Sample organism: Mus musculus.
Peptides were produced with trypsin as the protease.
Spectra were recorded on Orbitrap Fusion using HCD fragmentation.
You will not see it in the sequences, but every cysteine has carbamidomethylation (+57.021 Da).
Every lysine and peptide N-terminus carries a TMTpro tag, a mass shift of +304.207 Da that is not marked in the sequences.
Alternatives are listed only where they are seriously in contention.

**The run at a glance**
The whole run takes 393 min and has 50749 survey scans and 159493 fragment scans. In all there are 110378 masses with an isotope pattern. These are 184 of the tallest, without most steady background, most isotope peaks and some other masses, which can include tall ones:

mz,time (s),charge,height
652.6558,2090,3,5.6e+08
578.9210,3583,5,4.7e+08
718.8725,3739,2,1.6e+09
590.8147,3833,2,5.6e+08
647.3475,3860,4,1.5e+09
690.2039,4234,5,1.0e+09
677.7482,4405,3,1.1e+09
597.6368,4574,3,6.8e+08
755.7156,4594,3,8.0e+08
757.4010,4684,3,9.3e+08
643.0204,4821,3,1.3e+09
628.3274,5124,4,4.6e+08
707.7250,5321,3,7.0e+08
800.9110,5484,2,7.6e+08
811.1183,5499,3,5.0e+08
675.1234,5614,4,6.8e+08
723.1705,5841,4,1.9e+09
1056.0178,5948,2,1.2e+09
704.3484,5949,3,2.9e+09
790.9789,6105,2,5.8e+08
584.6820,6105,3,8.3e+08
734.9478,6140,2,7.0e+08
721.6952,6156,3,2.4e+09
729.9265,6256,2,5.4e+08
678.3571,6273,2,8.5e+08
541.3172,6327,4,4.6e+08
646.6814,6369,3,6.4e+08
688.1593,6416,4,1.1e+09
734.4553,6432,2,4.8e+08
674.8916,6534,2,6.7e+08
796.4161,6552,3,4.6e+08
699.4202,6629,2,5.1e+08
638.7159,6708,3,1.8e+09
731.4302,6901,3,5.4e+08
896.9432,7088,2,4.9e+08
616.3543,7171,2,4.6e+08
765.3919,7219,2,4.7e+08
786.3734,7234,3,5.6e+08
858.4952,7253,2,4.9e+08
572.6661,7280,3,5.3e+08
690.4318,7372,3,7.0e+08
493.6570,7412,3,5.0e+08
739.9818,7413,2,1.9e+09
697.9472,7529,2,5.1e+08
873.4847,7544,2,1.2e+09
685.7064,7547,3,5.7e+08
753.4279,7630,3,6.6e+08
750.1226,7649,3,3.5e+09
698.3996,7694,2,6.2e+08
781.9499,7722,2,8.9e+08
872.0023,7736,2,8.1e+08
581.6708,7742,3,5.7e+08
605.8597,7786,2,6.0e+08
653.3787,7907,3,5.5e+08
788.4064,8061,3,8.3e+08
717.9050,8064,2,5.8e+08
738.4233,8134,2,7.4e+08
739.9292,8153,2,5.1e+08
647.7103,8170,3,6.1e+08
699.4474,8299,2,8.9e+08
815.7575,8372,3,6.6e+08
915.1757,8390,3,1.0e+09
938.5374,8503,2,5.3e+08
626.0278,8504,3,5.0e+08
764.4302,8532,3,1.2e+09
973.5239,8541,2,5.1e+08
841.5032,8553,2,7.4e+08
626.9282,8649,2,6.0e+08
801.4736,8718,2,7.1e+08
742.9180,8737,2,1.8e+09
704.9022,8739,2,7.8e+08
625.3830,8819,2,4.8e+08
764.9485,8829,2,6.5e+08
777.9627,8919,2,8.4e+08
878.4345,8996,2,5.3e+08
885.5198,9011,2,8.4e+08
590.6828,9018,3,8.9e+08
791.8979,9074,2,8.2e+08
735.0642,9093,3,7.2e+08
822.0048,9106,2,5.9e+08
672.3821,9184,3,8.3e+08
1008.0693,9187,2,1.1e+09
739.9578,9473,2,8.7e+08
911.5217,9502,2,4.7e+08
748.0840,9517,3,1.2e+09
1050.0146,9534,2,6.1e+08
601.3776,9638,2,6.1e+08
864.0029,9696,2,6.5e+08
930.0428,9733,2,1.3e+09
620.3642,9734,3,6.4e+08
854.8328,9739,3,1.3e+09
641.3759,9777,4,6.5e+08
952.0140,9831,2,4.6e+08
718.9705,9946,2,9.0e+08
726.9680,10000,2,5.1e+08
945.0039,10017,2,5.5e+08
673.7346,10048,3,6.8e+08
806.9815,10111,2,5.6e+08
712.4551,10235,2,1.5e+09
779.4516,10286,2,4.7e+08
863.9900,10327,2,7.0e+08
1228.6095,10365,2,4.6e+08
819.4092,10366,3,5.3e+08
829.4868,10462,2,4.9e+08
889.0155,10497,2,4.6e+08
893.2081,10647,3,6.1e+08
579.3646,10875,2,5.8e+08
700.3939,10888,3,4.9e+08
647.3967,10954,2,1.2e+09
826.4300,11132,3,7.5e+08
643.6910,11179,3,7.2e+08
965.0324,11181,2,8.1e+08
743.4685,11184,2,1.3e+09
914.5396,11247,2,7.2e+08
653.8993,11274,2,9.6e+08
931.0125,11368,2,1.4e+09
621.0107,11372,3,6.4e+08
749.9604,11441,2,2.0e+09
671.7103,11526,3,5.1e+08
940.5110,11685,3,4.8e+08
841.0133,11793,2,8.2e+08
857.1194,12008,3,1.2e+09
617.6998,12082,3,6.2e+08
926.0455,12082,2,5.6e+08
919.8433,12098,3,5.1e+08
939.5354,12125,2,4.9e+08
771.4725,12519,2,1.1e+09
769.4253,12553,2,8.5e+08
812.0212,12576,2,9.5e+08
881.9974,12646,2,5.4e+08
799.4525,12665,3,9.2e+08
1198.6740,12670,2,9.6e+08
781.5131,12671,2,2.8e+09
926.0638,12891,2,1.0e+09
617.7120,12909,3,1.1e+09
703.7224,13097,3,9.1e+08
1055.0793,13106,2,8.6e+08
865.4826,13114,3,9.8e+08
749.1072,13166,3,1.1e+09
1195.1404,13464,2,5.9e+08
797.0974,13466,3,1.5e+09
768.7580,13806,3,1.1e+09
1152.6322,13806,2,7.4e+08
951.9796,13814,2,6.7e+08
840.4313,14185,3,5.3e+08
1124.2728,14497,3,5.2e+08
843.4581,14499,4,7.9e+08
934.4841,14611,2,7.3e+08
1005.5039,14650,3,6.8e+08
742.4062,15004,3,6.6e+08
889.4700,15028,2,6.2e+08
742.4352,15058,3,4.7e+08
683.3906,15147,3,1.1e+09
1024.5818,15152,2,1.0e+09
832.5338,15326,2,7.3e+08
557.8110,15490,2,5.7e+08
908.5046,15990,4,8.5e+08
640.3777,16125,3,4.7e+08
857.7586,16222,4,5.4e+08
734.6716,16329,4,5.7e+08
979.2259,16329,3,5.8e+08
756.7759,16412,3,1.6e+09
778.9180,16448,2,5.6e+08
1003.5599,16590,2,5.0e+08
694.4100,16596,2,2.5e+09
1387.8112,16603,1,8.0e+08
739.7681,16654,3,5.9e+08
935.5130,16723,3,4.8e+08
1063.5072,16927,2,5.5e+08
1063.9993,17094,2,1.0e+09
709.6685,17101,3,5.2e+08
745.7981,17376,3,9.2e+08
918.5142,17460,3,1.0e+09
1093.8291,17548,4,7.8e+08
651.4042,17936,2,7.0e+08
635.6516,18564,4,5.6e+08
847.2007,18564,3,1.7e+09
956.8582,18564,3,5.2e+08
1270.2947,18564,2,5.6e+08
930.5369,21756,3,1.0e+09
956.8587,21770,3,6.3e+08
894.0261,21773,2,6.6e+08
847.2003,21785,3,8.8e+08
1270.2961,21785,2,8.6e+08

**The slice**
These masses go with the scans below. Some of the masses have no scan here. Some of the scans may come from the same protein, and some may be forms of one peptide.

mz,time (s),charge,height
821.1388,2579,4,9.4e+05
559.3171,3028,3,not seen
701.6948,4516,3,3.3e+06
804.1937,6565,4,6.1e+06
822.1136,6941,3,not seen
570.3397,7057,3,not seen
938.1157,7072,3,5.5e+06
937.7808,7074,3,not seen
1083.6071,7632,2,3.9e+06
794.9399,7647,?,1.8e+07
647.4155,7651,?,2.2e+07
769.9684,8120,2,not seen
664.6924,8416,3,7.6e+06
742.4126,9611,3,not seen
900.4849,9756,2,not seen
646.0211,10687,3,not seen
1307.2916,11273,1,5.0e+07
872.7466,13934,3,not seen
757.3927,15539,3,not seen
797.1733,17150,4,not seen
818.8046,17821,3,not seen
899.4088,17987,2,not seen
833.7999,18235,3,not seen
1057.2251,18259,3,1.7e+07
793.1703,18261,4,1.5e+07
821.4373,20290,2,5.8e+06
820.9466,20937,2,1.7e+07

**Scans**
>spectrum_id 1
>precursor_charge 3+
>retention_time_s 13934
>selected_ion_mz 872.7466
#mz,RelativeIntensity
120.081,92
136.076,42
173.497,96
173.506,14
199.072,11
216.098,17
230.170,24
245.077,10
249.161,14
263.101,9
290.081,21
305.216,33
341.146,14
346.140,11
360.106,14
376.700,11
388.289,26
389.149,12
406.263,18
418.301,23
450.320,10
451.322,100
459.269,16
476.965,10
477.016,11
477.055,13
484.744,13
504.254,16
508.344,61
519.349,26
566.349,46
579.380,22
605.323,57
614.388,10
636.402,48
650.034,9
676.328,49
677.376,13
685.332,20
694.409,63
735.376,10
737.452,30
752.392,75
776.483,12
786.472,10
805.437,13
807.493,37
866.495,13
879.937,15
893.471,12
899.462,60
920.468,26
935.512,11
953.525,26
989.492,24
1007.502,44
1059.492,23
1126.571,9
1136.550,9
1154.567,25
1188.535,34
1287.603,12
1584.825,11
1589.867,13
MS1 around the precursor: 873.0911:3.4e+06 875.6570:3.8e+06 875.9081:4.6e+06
Assigned peaks: y1 at 451.32 | F immonium at 120.08 | b4 at 752.39 | y3 at 694.41 | b5 at 899.46 | b3 at 605.32 | y2 at 566.35 | Y immonium at 136.08 | y4 at 807.49 | b7 at 1188.54 | tag ion at 305.22 | y5-NH3 at 953.53 | b6 at 1059.49 | int. CE at 290.08 | int. DED at 360.11 | y3-NH3 at 677.38 | int. CEV at 389.15 | b8 at 1287.60 | int. DE at 245.08
Ranking:
#1 GNEFFCEVDEDYIQDK (90%)
From: Casein kinase II subunit beta (Csnk2b, P67871)

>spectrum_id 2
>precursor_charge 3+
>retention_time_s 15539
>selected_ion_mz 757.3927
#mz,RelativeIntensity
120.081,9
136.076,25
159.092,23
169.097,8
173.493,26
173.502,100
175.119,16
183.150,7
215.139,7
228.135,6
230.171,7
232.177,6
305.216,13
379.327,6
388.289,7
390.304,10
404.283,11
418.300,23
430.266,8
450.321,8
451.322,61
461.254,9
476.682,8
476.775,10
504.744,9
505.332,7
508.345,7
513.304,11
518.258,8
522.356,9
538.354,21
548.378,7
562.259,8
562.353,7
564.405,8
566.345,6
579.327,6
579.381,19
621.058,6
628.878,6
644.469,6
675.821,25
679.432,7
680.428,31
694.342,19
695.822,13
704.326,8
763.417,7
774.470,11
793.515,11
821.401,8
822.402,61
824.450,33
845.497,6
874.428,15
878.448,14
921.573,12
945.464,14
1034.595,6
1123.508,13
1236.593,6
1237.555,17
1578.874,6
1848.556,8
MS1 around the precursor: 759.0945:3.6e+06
Assigned peaks: b5 at 824.45 | Y immonium at 136.08 | y1 at 175.12 | y8 at 874.43 | y9 at 945.46 | tag ion at 305.22 | b1 at 404.28 | F immonium at 120.08 | y4 at 518.26 | y6 at 704.33 | b7 at 1034.60 | y11 at 1236.59
Ranking:
#1 VSFADPIYQAGLADDIDR (90%)
From: Telomere-associated protein RIF1 (Rif1, Q6PR54)

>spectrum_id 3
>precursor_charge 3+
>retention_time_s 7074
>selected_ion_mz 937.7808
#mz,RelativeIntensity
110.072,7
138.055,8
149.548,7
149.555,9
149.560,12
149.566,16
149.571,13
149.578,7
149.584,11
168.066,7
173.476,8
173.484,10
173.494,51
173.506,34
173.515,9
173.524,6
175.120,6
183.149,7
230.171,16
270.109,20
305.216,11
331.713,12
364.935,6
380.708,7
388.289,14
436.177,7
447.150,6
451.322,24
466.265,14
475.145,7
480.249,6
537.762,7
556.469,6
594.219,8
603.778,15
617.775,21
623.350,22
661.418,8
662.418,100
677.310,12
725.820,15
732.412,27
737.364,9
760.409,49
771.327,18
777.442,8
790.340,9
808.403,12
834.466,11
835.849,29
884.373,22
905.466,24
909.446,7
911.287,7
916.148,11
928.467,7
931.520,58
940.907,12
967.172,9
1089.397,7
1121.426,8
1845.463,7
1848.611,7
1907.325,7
Assigned peaks: y3 at 662.42 | y6 at 931.52 | b4 at 760.41 | b11++ at 835.85 | a4 at 732.41 | y1 at 451.32 | b12++ at 884.37 | b3 at 623.35 | b8++ at 617.78 | int. PGD at 270.11 | b10++ at 771.33 | y6++ at 466.27 | y3++ at 331.71 | tag ion at 305.22 | y5 at 834.47 | y4 at 777.44 | H immonium at 110.07 | int. PCGC at 475.15 | b4++ at 380.71 | b7++ at 537.76 | int. PLPGD at 480.25
Ranking:
#1 GFNHPCGCFCEPLPGDPNK (99%)
From: StAR-related lipid transfer protein 5 (Stard5, Q9EPQ7)

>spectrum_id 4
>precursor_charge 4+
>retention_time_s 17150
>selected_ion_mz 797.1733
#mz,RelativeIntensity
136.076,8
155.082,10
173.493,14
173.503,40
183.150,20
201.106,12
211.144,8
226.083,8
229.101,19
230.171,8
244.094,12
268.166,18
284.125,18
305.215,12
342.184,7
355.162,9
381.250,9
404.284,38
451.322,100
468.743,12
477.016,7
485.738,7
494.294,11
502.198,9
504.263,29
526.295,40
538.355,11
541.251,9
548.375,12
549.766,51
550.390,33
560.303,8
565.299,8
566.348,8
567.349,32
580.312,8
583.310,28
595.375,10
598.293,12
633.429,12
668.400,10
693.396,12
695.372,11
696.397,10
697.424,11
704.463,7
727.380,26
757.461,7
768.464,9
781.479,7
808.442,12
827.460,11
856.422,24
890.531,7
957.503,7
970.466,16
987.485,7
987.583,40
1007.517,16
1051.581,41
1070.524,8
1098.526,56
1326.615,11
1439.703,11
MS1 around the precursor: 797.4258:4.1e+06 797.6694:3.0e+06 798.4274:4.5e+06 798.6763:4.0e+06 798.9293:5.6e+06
Assigned peaks: y1 at 451.32 | b6 at 1098.53 | y7 at 1051.58 | y7++ at 526.30 | y7-CH4SO at 987.58 | b1 at 404.28 | y2 at 550.39 | b2 at 567.35 | int. PIGLSD at 583.31 | b3 at 727.38 | b4 at 856.42 | int. LP-CO at 183.15 | int. PM at 229.10 | int. PGE at 284.13 | int. PIG at 268.17 | b5 at 970.47 | tag ion at 305.22 | y3-CH4SO at 633.43 | int. PM-CO at 201.11 | int. EN at 244.09 | b8 at 1326.62 | y3 at 697.42 | b9 at 1439.70 | y7-CH4SO++ at 494.29 | int. PG at 155.08 | int. PGEA at 355.16 | int. LPIG at 381.25 | y4 at 768.46 | int. PGEAM(+15.99) at 502.20 | Y immonium at 136.08 | int. LP at 211.14 | int. EN-H2O at 226.08 | a6 at 1070.52 | y6-CH4SO at 890.53 | int. PML at 342.18 | y4-CH4SO at 704.46
Ranking:
#1 VYCENQPMLPIGLSDIPGEAM(+15.99)VK (90%)
From: Casein kinase II subunit beta (Csnk2b, P67871)

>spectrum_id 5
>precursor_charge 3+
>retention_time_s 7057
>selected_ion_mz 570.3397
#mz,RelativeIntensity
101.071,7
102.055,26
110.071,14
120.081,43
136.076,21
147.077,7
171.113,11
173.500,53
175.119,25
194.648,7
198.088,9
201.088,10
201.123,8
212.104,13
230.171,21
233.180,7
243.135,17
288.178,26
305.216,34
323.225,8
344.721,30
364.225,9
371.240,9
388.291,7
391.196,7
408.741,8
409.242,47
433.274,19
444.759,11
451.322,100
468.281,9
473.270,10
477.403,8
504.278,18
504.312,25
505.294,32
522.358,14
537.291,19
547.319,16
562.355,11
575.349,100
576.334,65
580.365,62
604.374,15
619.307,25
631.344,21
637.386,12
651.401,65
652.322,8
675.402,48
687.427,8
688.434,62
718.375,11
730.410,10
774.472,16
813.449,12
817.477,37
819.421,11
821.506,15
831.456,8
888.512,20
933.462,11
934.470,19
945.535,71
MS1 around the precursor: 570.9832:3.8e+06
Assigned peaks: y1 at 451.32 | b3 at 575.35 | b7 at 945.54 | y3 at 651.40 | y2 at 580.37 | b4 at 688.43 | b5 at 817.48 | tag ion at 305.22 | E immonium at 102.06 | b2 at 504.31 | b6 at 888.51 | b1 at 433.27 | y5 at 821.51 | y2-H2O at 562.36 | Q immonium at 101.07
Ranking:
#1 QAALEAGLAEK (99%)
From: Valine--tRNA ligase, mitochondrial (Vars2, Q3U2A8)
Apparently also in the isolation window: AEAVVNTVDISER (3+, m/z 569.65): y1 at 175.12 | y3 at 391.20 | y4 at 504.28 | b2 at 505.29 | b3 at 576.33 | y5 at 619.31 | b4 at 675.40 | y6 at 718.38 | b5 at 774.47 | y7 at 819.42 | y8 at 933.46

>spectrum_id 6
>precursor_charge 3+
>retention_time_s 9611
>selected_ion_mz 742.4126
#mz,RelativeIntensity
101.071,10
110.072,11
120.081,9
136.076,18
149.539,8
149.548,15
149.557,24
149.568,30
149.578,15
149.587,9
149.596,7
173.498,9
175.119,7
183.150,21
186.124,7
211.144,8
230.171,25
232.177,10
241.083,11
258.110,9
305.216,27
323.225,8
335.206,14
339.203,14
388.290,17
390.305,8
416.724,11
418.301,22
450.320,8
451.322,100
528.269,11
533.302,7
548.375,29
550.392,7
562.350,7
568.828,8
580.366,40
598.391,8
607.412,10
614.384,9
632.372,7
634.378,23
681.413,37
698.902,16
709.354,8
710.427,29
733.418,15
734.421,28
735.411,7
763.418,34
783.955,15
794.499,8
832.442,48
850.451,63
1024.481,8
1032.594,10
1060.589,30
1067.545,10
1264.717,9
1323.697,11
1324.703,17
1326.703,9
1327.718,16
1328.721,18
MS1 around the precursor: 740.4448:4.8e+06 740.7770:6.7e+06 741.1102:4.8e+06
Assigned peaks: y1 at 451.32 | b5 at 850.45 | b5-H2O at 832.44 | y2 at 580.37 | y3 at 681.41 | b4 at 763.42 | b7 at 1060.59 | tag ion at 305.22 | b3 at 634.38 | b1 at 418.30 | int. PIQ at 339.20 | Q immonium at 101.07 | a7 at 1032.59 | a1 at 390.31 | y4 at 794.50 | y2-H2O at 562.35
Ranking:
#1 LTDESPIQENLTEK (99%)
From: Telomere-associated protein RIF1 (Rif1, Q6PR54)

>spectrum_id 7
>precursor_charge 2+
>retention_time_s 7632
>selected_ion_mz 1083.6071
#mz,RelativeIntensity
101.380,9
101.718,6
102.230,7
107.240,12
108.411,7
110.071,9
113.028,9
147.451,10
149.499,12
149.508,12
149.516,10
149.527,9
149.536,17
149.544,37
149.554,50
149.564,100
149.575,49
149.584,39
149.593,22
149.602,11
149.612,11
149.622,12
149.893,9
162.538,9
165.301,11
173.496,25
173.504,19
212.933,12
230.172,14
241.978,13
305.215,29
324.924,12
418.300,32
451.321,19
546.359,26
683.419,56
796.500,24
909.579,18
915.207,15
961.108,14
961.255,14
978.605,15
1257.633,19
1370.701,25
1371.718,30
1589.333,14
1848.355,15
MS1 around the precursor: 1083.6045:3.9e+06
Assigned peaks: b3 at 683.42 | b1 at 418.30 | tag ion at 305.22 | b2 at 546.36 | y9 at 1370.70 | b4 at 796.50 | y8 at 1257.63 | y1 at 451.32 | b5 at 909.58 | H immonium at 110.07
Ranking:
#1 IQHILCTGNLCTK (99%)
From: Vacuolar protein sorting-associated protein 29 (Vps29, Q9QZ88)

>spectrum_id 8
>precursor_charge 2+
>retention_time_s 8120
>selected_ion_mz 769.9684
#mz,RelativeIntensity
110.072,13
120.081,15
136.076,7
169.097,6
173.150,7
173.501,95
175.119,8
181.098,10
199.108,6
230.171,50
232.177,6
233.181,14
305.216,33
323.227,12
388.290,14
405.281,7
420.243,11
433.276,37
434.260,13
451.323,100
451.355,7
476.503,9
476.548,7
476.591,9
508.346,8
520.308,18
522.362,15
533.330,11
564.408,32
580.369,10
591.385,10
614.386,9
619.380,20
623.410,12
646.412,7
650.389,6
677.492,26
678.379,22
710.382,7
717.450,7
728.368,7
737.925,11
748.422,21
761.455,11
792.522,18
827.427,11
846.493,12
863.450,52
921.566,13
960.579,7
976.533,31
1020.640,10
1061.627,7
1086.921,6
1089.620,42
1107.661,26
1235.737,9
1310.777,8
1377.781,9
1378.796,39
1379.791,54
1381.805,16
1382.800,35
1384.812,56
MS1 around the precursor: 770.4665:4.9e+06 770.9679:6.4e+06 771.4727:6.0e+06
Assigned peaks: y1 at 451.32 | tag ion at 305.22 | b1 at 434.26 | b5 at 846.49 | b2 at 533.33 | precursor-NH3++ at 761.46 | y2 at 580.37 | b3 at 646.41 | b4 at 717.45
Ranking:
#1 EVIAEIEK (90%)
From: Telomere-associated protein RIF1 (Rif1, Q6PR54)
Apparently also in the isolation window: QSVEDILK (2+, m/z 770.47): b2 at 520.31 | y2 at 564.41 | b3 at 619.38 | y3 at 677.49 | b4 at 748.42 | y4 at 792.52 | b5 at 863.45 | y5 at 921.57 | b6 at 976.53 | y6 at 1020.64 | b7 at 1089.62 | y7 at 1107.66

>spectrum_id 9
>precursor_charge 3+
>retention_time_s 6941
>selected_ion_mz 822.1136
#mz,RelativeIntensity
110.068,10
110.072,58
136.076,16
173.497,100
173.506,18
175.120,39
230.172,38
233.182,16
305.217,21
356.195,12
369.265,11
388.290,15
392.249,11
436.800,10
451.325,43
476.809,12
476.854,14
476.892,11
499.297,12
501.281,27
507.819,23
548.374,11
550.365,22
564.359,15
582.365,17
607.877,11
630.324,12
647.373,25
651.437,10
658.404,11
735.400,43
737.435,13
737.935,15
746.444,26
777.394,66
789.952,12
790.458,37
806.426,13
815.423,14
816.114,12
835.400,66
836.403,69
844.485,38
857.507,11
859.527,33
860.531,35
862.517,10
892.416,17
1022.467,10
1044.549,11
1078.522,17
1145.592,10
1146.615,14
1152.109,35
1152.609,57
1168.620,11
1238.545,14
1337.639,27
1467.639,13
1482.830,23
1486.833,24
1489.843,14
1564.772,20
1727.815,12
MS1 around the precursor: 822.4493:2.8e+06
Assigned peaks: y6 at 777.39 | y1 at 175.12 | b11++ at 844.49 | y4 at 501.28 | y12 at 1337.64 | b4++ at 507.82 | tag ion at 305.22 | y15 at 1564.77 | y7 at 892.42 | y9 at 1078.52 | Y immonium at 136.08 | b5++ at 564.36 | b9++ isotope at 737.94 | b9++ at 737.44 | y16 at 1727.82 | precursor-H2O+++ at 816.11 | y3-NH3 at 356.20 | y5 at 630.32 | b1++ at 369.27 | b6++ at 607.88 | b7++ at 658.40
Ranking:
#1 KYGGISTASVDFEQPTR (99%)
From: RNA-binding protein 10 (Rbm10, Q99KG3)
Apparently also in the isolation window: VDQVLHTQTDADPAEEYAR (3+, m/z 821.41): b3 at 647.37 | b4 at 746.44 | y7 at 835.40 | b5 at 859.53

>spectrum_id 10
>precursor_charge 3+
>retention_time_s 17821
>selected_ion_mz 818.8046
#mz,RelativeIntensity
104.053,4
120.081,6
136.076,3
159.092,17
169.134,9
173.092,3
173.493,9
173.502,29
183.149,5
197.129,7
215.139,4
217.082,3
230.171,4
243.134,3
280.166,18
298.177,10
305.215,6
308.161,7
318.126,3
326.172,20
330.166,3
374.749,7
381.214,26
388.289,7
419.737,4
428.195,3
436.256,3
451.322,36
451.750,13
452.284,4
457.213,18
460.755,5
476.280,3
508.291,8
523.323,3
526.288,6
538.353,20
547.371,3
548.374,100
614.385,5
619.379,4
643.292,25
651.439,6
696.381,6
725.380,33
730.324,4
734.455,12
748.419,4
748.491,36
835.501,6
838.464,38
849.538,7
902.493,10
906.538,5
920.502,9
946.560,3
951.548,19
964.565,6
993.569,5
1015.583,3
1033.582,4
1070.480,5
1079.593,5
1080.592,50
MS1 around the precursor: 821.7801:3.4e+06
Assigned peaks: b7 at 1080.59 | b5 at 838.46 | y4 at 748.49 | y1 at 451.32 | b4 at 725.38 | y2 at 538.35 | int. EPV at 326.17 | b6 at 951.55 | int. PVT-H2O at 280.17 | int. PVT at 298.18 | int. EPV-H2O at 308.16 | y5 at 849.54 | y4++ at 374.75 | y3 at 651.44 | y6 at 964.57 | tag ion at 305.22 | F immonium at 120.08 | int. PVTLD at 526.29 | b1 at 452.28 | y6-H2O at 946.56 | int. TLD at 330.17 | b2 at 523.32
Ranking:
#1 FASDLIEPVTLDTPLSK (99%)
From: Telomere-associated protein RIF1 (Rif1, Q6PR54)

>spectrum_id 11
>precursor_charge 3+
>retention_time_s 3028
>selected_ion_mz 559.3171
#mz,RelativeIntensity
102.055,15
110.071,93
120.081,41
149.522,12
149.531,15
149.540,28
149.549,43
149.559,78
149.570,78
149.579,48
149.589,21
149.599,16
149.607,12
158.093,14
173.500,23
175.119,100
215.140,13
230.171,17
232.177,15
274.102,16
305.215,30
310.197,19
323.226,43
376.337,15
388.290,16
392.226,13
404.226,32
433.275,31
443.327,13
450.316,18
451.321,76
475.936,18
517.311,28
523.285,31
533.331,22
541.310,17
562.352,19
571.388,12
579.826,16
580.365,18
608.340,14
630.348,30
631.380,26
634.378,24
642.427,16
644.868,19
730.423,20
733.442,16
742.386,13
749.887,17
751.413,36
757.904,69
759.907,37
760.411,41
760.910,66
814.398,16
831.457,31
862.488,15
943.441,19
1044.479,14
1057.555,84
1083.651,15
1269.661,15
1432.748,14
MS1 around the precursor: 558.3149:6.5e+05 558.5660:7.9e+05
Assigned peaks: y1 at 175.12 | y9 at 1057.56 | y6 at 760.41 | b11++ at 751.41 | y7 at 831.46 | b7++ at 523.29 | b9++ at 630.35 | tag ion at 305.22 | y5 at 631.38 | b3++ at 310.20 | b8++ at 579.83 | E immonium at 102.06 | y1-NH3 at 158.09
Ranking:
#1 TGRPEAELTLER (99%)
From: Valine--tRNA ligase, mitochondrial (Vars2, Q3U2A8)

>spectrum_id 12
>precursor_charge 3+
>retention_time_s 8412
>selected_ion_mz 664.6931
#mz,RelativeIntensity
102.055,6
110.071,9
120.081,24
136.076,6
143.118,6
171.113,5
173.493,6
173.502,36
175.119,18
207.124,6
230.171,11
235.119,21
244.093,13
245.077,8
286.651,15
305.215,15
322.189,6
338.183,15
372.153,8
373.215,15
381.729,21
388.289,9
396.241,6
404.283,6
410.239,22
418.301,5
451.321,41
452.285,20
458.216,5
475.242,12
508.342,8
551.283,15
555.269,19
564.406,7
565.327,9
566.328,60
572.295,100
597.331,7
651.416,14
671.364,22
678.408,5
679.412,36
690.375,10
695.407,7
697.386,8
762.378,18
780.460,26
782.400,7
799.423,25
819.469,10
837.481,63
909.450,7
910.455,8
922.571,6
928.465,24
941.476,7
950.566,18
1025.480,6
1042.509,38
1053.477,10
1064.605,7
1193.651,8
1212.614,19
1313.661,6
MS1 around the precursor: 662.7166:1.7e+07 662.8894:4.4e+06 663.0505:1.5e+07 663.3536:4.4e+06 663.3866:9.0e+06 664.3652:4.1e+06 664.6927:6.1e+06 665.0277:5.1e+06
Assigned peaks: y4 at 572.30 | b5 at 837.48 | b2 at 566.33 | y8 at 1042.51 | b3 at 679.41 | b4 at 780.46 | y6 at 799.42 | F immonium at 120.08 | y7 at 928.47 | y5 at 671.36 | int. PH at 235.12 | b1 at 452.29 | y10 at 1212.61 | y4-NH3 at 555.27 | y1 at 175.12 | y13-NH3++ at 762.38 | b6 at 950.57 | y4++ at 286.65 | y2 at 338.18 | tag ion at 305.22 | a3 at 651.42 | int. NE at 244.09 | y3 at 475.24 | b5-H2O at 819.47 | H immonium at 110.07 | b8 at 1193.65 | y7-H2O at 910.46 | int. NEQ at 372.15 | b7 at 1064.61 | y6-NH3 at 782.40 | int. PH-CO at 207.12 | a6 at 922.57 | y11 at 1313.66 | int. GL-CO at 143.12 | Y immonium at 136.08 | y8-NH3 at 1025.48 | E immonium at 102.06 | int. GL at 171.11 | y3-NH3 at 458.22
Ranking:
#1 FNLTGLNEQVPHYR (99%)
From: Casein kinase II subunit beta (Csnk2b, P67871)

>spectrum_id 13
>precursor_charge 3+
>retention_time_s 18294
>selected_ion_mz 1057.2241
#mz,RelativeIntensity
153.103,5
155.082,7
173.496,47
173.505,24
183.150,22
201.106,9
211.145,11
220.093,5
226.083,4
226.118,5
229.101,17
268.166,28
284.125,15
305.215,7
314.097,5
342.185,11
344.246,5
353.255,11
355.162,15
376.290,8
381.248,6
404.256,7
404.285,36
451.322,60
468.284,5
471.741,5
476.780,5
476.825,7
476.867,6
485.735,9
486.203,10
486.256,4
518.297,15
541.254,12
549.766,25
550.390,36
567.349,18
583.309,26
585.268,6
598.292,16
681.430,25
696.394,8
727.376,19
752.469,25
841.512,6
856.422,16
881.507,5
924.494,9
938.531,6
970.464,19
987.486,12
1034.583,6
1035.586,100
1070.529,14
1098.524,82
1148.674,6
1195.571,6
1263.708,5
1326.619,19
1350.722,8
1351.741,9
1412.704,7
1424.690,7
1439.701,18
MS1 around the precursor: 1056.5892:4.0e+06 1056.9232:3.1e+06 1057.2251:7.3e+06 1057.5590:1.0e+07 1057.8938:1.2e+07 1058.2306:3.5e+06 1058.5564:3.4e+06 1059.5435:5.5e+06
Compared with scan 4, the neutral mass is about 16.01 Da lighter. Recurring here: scan 4's b3, b4, b5, b6, b8, b9, y1 and y2. Moved by the same mass, divided by the ion's charge: that scan's y7 to 1035.59, y7++ to 518.30.
Assigned peaks: y7 at 1035.59 | b6 at 1098.52 | y1 at 451.32 | y2 at 550.39 | b1 at 404.29 | int. PIG at 268.17 | int. PIGLSD at 583.31 | y4 at 752.47 | y3 at 681.43 | int. LP-CO at 183.15 | b5 at 970.46 | b3 at 727.38 | b8 at 1326.62 | b2 at 567.35 | b9 at 1439.70 | int. PM at 229.10 | b4 at 856.42 | int. PGEA at 355.16 | y7++ at 518.30 | int. PGE at 284.13 | a6 at 1070.53 | int. PML at 342.19 | int. LP at 211.15 | int. PGEAM at 486.20 | int. PM-CO at 201.11 | a1 at 376.29 | y10 at 1350.72 | tag ion at 305.22 | int. PG at 155.08 | y6 at 938.53 | int. PGEAMV at 585.27 | int. LPIG at 381.25 | y8 at 1148.67 | b7 at 1195.57 | y9 at 1263.71 | y5 at 881.51 | int. QP at 226.12 | int. PIGLS at 468.28
Ranking:
#1 VYCENQPMLPIGLSDIPGEAMVK (99%)
From: Casein kinase II subunit beta (Csnk2b, P67871)

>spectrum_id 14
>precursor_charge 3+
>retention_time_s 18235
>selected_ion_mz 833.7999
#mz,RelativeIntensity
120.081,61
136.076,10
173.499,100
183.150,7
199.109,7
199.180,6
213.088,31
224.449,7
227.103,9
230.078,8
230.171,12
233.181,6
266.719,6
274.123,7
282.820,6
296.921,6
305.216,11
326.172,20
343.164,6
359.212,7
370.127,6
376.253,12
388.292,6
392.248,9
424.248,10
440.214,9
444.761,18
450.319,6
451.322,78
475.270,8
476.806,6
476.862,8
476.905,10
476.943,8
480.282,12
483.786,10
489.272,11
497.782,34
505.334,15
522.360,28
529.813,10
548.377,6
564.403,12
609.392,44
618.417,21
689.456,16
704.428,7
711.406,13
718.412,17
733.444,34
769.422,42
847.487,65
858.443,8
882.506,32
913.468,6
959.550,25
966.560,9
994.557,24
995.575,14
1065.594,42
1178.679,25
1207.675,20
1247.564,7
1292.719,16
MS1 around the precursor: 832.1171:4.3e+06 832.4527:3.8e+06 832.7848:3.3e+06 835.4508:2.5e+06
Assigned peaks: y1 at 451.32 | b5 at 847.49 | F immonium at 120.08 | y3 at 609.39 | y4 at 769.42 | b7 at 1065.59 | b4 at 733.44 | y5 at 882.51 | int. PD at 213.09 | y2 at 522.36 | b8 at 1178.68 | b6 at 994.56 | b3 at 618.42 | int. PDI at 326.17 | y8 at 1207.68 | b9 at 1292.72 | b2 at 505.33 | tag ion at 305.22 | a6 at 966.56 | b1 at 392.25 | int. LNPD at 440.21 | int. DN at 230.08 | int. LC at 274.12 | int. IDN at 343.16
Ranking:
#1 SLIDNFALNPDILCSAK (99%)
From: Telomere-associated protein RIF1 (Rif1, Q6PR54)

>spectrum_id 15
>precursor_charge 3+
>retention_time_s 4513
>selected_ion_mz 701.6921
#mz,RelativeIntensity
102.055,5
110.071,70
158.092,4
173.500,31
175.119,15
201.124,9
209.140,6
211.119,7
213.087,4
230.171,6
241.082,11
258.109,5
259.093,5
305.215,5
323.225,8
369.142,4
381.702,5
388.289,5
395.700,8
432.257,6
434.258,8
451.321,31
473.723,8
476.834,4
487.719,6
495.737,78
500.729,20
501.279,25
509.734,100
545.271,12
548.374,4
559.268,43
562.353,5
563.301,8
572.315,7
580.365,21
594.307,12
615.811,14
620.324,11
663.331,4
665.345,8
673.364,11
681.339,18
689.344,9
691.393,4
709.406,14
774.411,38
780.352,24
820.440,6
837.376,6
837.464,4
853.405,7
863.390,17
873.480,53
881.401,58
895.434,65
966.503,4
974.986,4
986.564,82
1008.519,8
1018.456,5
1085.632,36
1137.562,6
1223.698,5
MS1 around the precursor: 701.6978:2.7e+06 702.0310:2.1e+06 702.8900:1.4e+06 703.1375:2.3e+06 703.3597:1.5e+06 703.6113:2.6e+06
Assigned peaks: b6 at 895.43 | y1 at 451.32 | y2 at 580.37 | b4 at 681.34 | y3 at 709.41 | b3 at 594.31 | b7 at 1008.52 | y4-NH3 at 820.44 | b8 at 1137.56 | y2-H2O at 562.35 | tag ion at 305.22 | E immonium at 102.06 | y3-H2O at 691.39 | y4 at 837.46 | b4-H2O at 663.33 | y5 at 966.50
Ranking:
#1 SSDSVDIEEQEEK (99%)
From: Telomere-associated protein RIF1 (Rif1, Q6PR54)

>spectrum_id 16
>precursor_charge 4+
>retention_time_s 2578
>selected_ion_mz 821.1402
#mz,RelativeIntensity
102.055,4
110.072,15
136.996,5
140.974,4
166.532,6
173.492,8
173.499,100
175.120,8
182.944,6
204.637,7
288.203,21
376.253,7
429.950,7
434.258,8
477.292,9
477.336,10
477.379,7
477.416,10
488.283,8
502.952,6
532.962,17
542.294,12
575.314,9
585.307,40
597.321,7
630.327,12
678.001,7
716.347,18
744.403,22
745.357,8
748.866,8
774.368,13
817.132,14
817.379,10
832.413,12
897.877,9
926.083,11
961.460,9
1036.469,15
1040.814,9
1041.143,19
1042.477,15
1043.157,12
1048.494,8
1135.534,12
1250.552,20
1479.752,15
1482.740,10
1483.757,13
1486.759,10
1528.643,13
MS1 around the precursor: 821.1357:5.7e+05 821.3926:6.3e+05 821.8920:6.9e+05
Assigned peaks: b10+++ at 585.31 | b8++ at 744.40 | y2 at 288.20 | y11 at 1250.55 | b13+++ at 716.35 | H immonium at 110.07 | b15+++ at 774.37 | y13 at 1528.64 | y7 at 832.41 | b9+++ at 542.29 | y10 at 1135.53 | b16+++ at 817.38 | y5 at 575.31 | y8 at 961.46 | y15++ at 897.88 | y9 at 1048.49 | b14+++ at 745.36 | b1 at 434.26 | y4 at 488.28 | y1 at 175.12 | b12+++ at 678.00 | b2 at 597.32 | E immonium at 102.06
Ranking:
#1 EYGSQEGKHEYDDSSEEQSAEIR (99%)
From: a variant or close relative of RNA-binding protein 10 (Rbm10, Q99KG3)

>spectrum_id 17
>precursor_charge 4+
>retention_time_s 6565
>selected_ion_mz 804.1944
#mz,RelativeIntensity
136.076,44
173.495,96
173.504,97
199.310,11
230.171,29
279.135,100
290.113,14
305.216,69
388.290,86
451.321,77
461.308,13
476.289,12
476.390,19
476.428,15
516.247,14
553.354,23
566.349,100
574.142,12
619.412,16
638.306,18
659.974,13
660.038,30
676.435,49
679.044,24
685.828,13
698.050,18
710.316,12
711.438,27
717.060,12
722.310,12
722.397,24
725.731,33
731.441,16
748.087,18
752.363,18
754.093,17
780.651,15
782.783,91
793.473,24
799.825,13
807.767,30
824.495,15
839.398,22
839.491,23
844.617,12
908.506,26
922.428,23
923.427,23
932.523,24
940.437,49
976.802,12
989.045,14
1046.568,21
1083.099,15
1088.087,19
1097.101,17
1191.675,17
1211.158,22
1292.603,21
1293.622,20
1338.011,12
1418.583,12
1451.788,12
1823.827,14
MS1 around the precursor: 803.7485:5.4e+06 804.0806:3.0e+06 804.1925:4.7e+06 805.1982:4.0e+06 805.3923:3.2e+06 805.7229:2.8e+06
Assigned peaks: y2 at 566.35 | y1 at 451.32 | tag ion at 305.22 | b13+++ at 660.04 | b18+++ at 807.77 | y5 at 908.51 | y4 at 793.47 | b14+++ at 679.04 | b11++ at 932.52 | b4++ at 553.35 | b18++ at 1211.16 | b15++ at 1046.57 | b16-H2O++ at 1088.09 | b15+++ at 698.05 | b16++ at 1097.10 | b7++ at 731.44 | b9++ at 824.50 | b1 at 461.31
Ranking:
#1 RKPDLENVSSEGGGGTLDNLDK (99%)
From: Telomere-associated protein RIF1 (Rif1, Q6PR54)

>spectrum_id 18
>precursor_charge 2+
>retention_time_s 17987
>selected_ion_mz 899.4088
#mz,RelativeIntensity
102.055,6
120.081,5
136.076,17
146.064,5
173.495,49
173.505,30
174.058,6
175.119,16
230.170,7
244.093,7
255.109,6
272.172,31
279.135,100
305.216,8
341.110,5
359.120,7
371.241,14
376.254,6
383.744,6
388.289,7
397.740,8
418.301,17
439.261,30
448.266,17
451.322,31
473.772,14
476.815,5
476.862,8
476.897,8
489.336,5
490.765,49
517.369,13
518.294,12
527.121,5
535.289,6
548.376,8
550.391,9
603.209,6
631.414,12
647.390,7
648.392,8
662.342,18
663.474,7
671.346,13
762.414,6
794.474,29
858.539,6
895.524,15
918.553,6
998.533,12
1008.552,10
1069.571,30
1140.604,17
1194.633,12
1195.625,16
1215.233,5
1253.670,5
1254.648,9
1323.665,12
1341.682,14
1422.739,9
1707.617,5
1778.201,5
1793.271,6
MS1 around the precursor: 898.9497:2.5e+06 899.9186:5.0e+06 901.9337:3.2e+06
Assigned peaks: -
Ranking: no reliable match

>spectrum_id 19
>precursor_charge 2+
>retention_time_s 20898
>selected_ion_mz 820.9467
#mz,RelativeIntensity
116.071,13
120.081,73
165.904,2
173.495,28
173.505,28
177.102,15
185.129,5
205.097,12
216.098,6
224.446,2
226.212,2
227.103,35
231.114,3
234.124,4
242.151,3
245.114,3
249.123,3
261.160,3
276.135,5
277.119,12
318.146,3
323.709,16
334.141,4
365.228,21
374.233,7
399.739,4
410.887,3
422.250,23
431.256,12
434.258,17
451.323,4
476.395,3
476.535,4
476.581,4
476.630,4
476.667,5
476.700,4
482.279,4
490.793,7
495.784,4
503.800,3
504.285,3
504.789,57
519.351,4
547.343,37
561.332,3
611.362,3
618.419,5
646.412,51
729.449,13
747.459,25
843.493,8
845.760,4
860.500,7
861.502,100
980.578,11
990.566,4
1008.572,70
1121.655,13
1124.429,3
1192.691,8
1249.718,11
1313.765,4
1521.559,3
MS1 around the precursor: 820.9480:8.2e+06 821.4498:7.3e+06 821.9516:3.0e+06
Assigned peaks: b5 at 861.50 | F immonium at 120.08 | b6 at 1008.57 | b3 at 646.41 | b2 at 547.34 | y2-H2O at 227.10 | b4 at 747.46 | b1 at 434.26 | int. GF-CO at 177.10 | b7 at 1121.66 | b4-H2O at 729.45 | y1 at 116.07 | int. GF at 205.10 | int. FE at 277.12 | b9 at 1249.72 | a6 at 980.58 | b8 at 1192.69 | b5-H2O at 843.49 | int. TN at 216.10 | int. AGF at 276.14 | a3 at 618.42 | int. LA at 185.13 | int. GFE at 334.14 | a2 at 519.35 | b6-H2O at 990.57 | int. FL at 261.16 | y2 at 245.11 | int. FE-CO at 249.12 | int. LAG at 242.15
Ranking:
#1 EIVTNFLAGFEP (99%)
From: ATP synthase F(1) complex subunit alpha, mitochondrial (Atp5f1a, Q03265)

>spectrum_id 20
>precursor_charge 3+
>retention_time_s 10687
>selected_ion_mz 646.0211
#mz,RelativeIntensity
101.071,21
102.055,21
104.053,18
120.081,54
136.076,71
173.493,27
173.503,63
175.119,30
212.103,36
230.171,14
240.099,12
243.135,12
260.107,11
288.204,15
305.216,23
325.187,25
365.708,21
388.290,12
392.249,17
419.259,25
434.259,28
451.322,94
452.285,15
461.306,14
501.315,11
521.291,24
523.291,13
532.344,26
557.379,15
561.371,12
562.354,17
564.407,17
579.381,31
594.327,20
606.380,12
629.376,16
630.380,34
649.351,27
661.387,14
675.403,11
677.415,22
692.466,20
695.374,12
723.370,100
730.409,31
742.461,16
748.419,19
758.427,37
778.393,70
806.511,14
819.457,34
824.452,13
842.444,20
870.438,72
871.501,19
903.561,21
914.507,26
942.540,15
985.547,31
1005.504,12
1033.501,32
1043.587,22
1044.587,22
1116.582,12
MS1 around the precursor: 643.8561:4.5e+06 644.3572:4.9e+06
Assigned peaks: b4 at 723.37 | y1 at 451.32 | b5 at 870.44 | Y immonium at 136.08 | F immonium at 120.08 | b6 at 1033.50 | y2 at 579.38 | int. PNL at 325.19 | tag ion at 305.22 | E immonium at 102.06 | y5 at 903.56 | Q immonium at 101.07 | y3 at 692.47 | a5 at 842.44 | b3 at 594.33 | M immonium at 104.05 | b1 at 392.25 | y2-NH3 at 562.35 | y5++ at 452.29 | y4 at 806.51 | b2 at 523.29 | y2-H2O at 561.37 | a6 at 1005.50 | a4 at 695.37
Ranking:
#1 SMAEFYPNLQK (99%)
From: StAR-related lipid transfer protein 5 (Stard5, Q9EPQ7)

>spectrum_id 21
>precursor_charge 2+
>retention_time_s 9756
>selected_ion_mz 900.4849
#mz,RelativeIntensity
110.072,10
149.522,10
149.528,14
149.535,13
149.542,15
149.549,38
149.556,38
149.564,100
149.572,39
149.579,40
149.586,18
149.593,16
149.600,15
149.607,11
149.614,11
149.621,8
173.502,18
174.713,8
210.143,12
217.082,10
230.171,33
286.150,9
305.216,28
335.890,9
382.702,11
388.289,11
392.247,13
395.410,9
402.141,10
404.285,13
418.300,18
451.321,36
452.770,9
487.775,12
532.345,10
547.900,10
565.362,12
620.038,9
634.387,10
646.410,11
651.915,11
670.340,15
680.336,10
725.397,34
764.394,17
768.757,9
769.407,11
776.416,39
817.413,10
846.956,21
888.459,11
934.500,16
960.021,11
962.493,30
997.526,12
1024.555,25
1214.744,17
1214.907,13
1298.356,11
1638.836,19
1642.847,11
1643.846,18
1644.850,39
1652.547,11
Assigned peaks: b4 at 776.42 | y1 at 451.32 | y3 at 725.40 | b5 at 962.49 | tag ion at 305.22 | y5 at 1024.56 | b1 at 418.30 | a5 at 934.50 | y2 at 565.36 | b2 at 532.35
Ranking:
#1 INEDWLCNK (99%)
From: RNA-binding protein 10 (Rbm10, Q99KG3)

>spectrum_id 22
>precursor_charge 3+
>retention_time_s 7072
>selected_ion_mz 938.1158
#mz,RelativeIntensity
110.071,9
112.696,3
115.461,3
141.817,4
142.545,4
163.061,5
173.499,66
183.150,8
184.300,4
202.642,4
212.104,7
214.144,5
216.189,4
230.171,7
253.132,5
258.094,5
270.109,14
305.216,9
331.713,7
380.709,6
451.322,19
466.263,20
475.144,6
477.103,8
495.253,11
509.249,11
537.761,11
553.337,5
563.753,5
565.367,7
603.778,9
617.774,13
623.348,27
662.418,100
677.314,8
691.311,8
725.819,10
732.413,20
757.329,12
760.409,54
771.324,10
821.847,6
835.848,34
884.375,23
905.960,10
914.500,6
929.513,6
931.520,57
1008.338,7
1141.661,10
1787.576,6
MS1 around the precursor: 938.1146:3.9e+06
Assigned peaks: y3 at 662.42 | y6 at 931.52 | b4 at 760.41 | b11++ at 835.85 | b3 at 623.35 | b12++ at 884.38 | y6++ at 466.26 | a4 at 732.41 | y1 at 451.32 | int. PGD at 270.11 | b8++ at 617.77 | b6++ at 509.25 | b7++ at 537.76 | b10++ at 771.32 | y8 at 1141.66 | H immonium at 110.07 | tag ion at 305.22 | b9++ at 691.31 | y3++ at 331.71 | int. PN at 212.10 | y2 at 565.37 | b4++ at 380.71 | int. PCGC at 475.14 | y6-NH3 at 914.50
Ranking:
#1 GFNHPCGCFCEPLPGDPNK picked at isotope +1 (99%)
From: StAR-related lipid transfer protein 5 (Stard5, Q9EPQ7)

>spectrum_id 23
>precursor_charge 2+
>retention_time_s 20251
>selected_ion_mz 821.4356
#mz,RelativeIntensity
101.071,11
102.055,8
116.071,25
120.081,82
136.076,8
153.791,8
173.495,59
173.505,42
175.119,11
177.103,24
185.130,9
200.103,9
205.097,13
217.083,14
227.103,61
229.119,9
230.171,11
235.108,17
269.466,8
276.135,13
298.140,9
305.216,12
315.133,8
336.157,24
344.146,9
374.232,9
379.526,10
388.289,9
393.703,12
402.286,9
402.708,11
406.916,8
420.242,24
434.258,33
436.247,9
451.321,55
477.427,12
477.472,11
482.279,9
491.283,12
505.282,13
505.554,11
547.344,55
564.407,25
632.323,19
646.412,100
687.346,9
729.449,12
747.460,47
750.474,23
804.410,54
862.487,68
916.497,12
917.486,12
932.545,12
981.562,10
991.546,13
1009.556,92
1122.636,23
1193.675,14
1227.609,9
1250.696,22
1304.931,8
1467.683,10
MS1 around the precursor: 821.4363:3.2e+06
Compared with scan 19, the neutral mass is about 0.98 Da heavier. The peaks in common include scan 19's b1, b2, b3, b4 and y1. Shifted by that mass: scan 19's b5 to 862.49, b6 to 1009.56, b7 to 1122.64, b8 to 1193.68, b9 to 1250.70.
Assigned peaks: b3 at 646.41 | b6 at 1009.56 | F immonium at 120.08 | b5 at 862.49 | y2-H2O at 227.10 | b2 at 547.34 | b4 at 747.46 | b1 at 434.26 | y1 at 116.07 | int. GF-CO at 177.10 | b7 at 1122.64 | b9 at 1250.70 | b8 at 1193.68 | int. TN(+0.98) at 217.08 | b6-H2O at 991.55 | int. AGF at 276.14 | int. GF at 205.10 | b4-H2O at 729.45 | tag ion at 305.22 | a6 at 981.56 | int. LA at 185.13 | E immonium at 102.06
Ranking:
#1 EIVTN(+0.98)FLAGFEP (99%)
From: ATP synthase F(1) complex subunit alpha, mitochondrial (Atp5f1a, Q03265)

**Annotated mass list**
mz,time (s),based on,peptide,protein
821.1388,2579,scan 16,EYGSQEGKHEYDDSSEEQSAEIR,a variant or close relative of Rbm10
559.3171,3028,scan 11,TGRPEAELTLER,Vars2
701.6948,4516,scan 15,SSDSVDIEEQEEK,Rif1
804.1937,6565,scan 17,RKPDLENVSSEGGGGTLDNLDK,Rif1
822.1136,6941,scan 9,KYGGISTASVDFEQPTR,Rbm10
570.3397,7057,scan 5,QAALEAGLAEK,Vars2
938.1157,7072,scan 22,GFNHPCGCFCEPLPGDPNK picked at isotope +1,Stard5
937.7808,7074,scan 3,GFNHPCGCFCEPLPGDPNK,Stard5
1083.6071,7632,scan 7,IQHILCTGNLCTK,Vps29
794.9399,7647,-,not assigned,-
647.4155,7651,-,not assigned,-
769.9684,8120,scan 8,EVIAEIEK,Rif1
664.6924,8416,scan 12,FNLTGLNEQVPHYR,Csnk2b
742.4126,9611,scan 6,LTDESPIQENLTEK,Rif1
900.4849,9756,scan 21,INEDWLCNK,Rbm10
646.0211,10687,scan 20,SMAEFYPNLQK,Stard5
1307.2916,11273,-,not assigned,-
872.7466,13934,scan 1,GNEFFCEVDEDYIQDK,Csnk2b
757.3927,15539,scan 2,VSFADPIYQAGLADDIDR,Rif1
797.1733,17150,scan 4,VYCENQPMLPIGLSDIPGEAM(+15.99)VK,Csnk2b
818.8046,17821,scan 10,FASDLIEPVTLDTPLSK,Rif1
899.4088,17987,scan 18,not assigned,-
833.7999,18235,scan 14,SLIDNFALNPDILCSAK,Rif1
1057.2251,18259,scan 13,VYCENQPMLPIGLSDIPGEAMVK,Csnk2b
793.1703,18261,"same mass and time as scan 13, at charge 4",VYCENQPMLPIGLSDIPGEAMVK,Csnk2b
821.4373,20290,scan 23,EIVTN(+0.98)FLAGFEP,Atp5f1a
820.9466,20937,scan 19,EIVTNFLAGFEP,Atp5f1a

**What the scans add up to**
- Scans 1, 4, 12 and 13: 3 peptides of Casein kinase II subunit beta (Csnk2b, P67871). These scans cover residues 18-47 and 112-134 of its 215 residues.
- Scans 2, 6, 8, 10, 14, 15 and 17: 7 peptides of Telomere-associated protein RIF1 (Rif1, Q6PR54). These scans cover residues 44-51, 299-315, 1453-1466, 1489-1510, 1562-1574, 2152-2169 and 2347-2363 of its 2419 residues.
- Scans 3, 20 and 22: 2 peptides of StAR-related lipid transfer protein 5 (Stard5, Q9EPQ7). These scans cover residues 151-169 and 196-206 of its 213 residues.
- Scans 5 and 11: 2 peptides of Valine--tRNA ligase, mitochondrial (Vars2, Q3U2A8). These scans cover residues 55-65 and 568-579 of its 1060 residues.
- Scans 9, 16 and 21: 3 peptides of RNA-binding protein 10 (Rbm10, Q99KG3) or of its close relatives.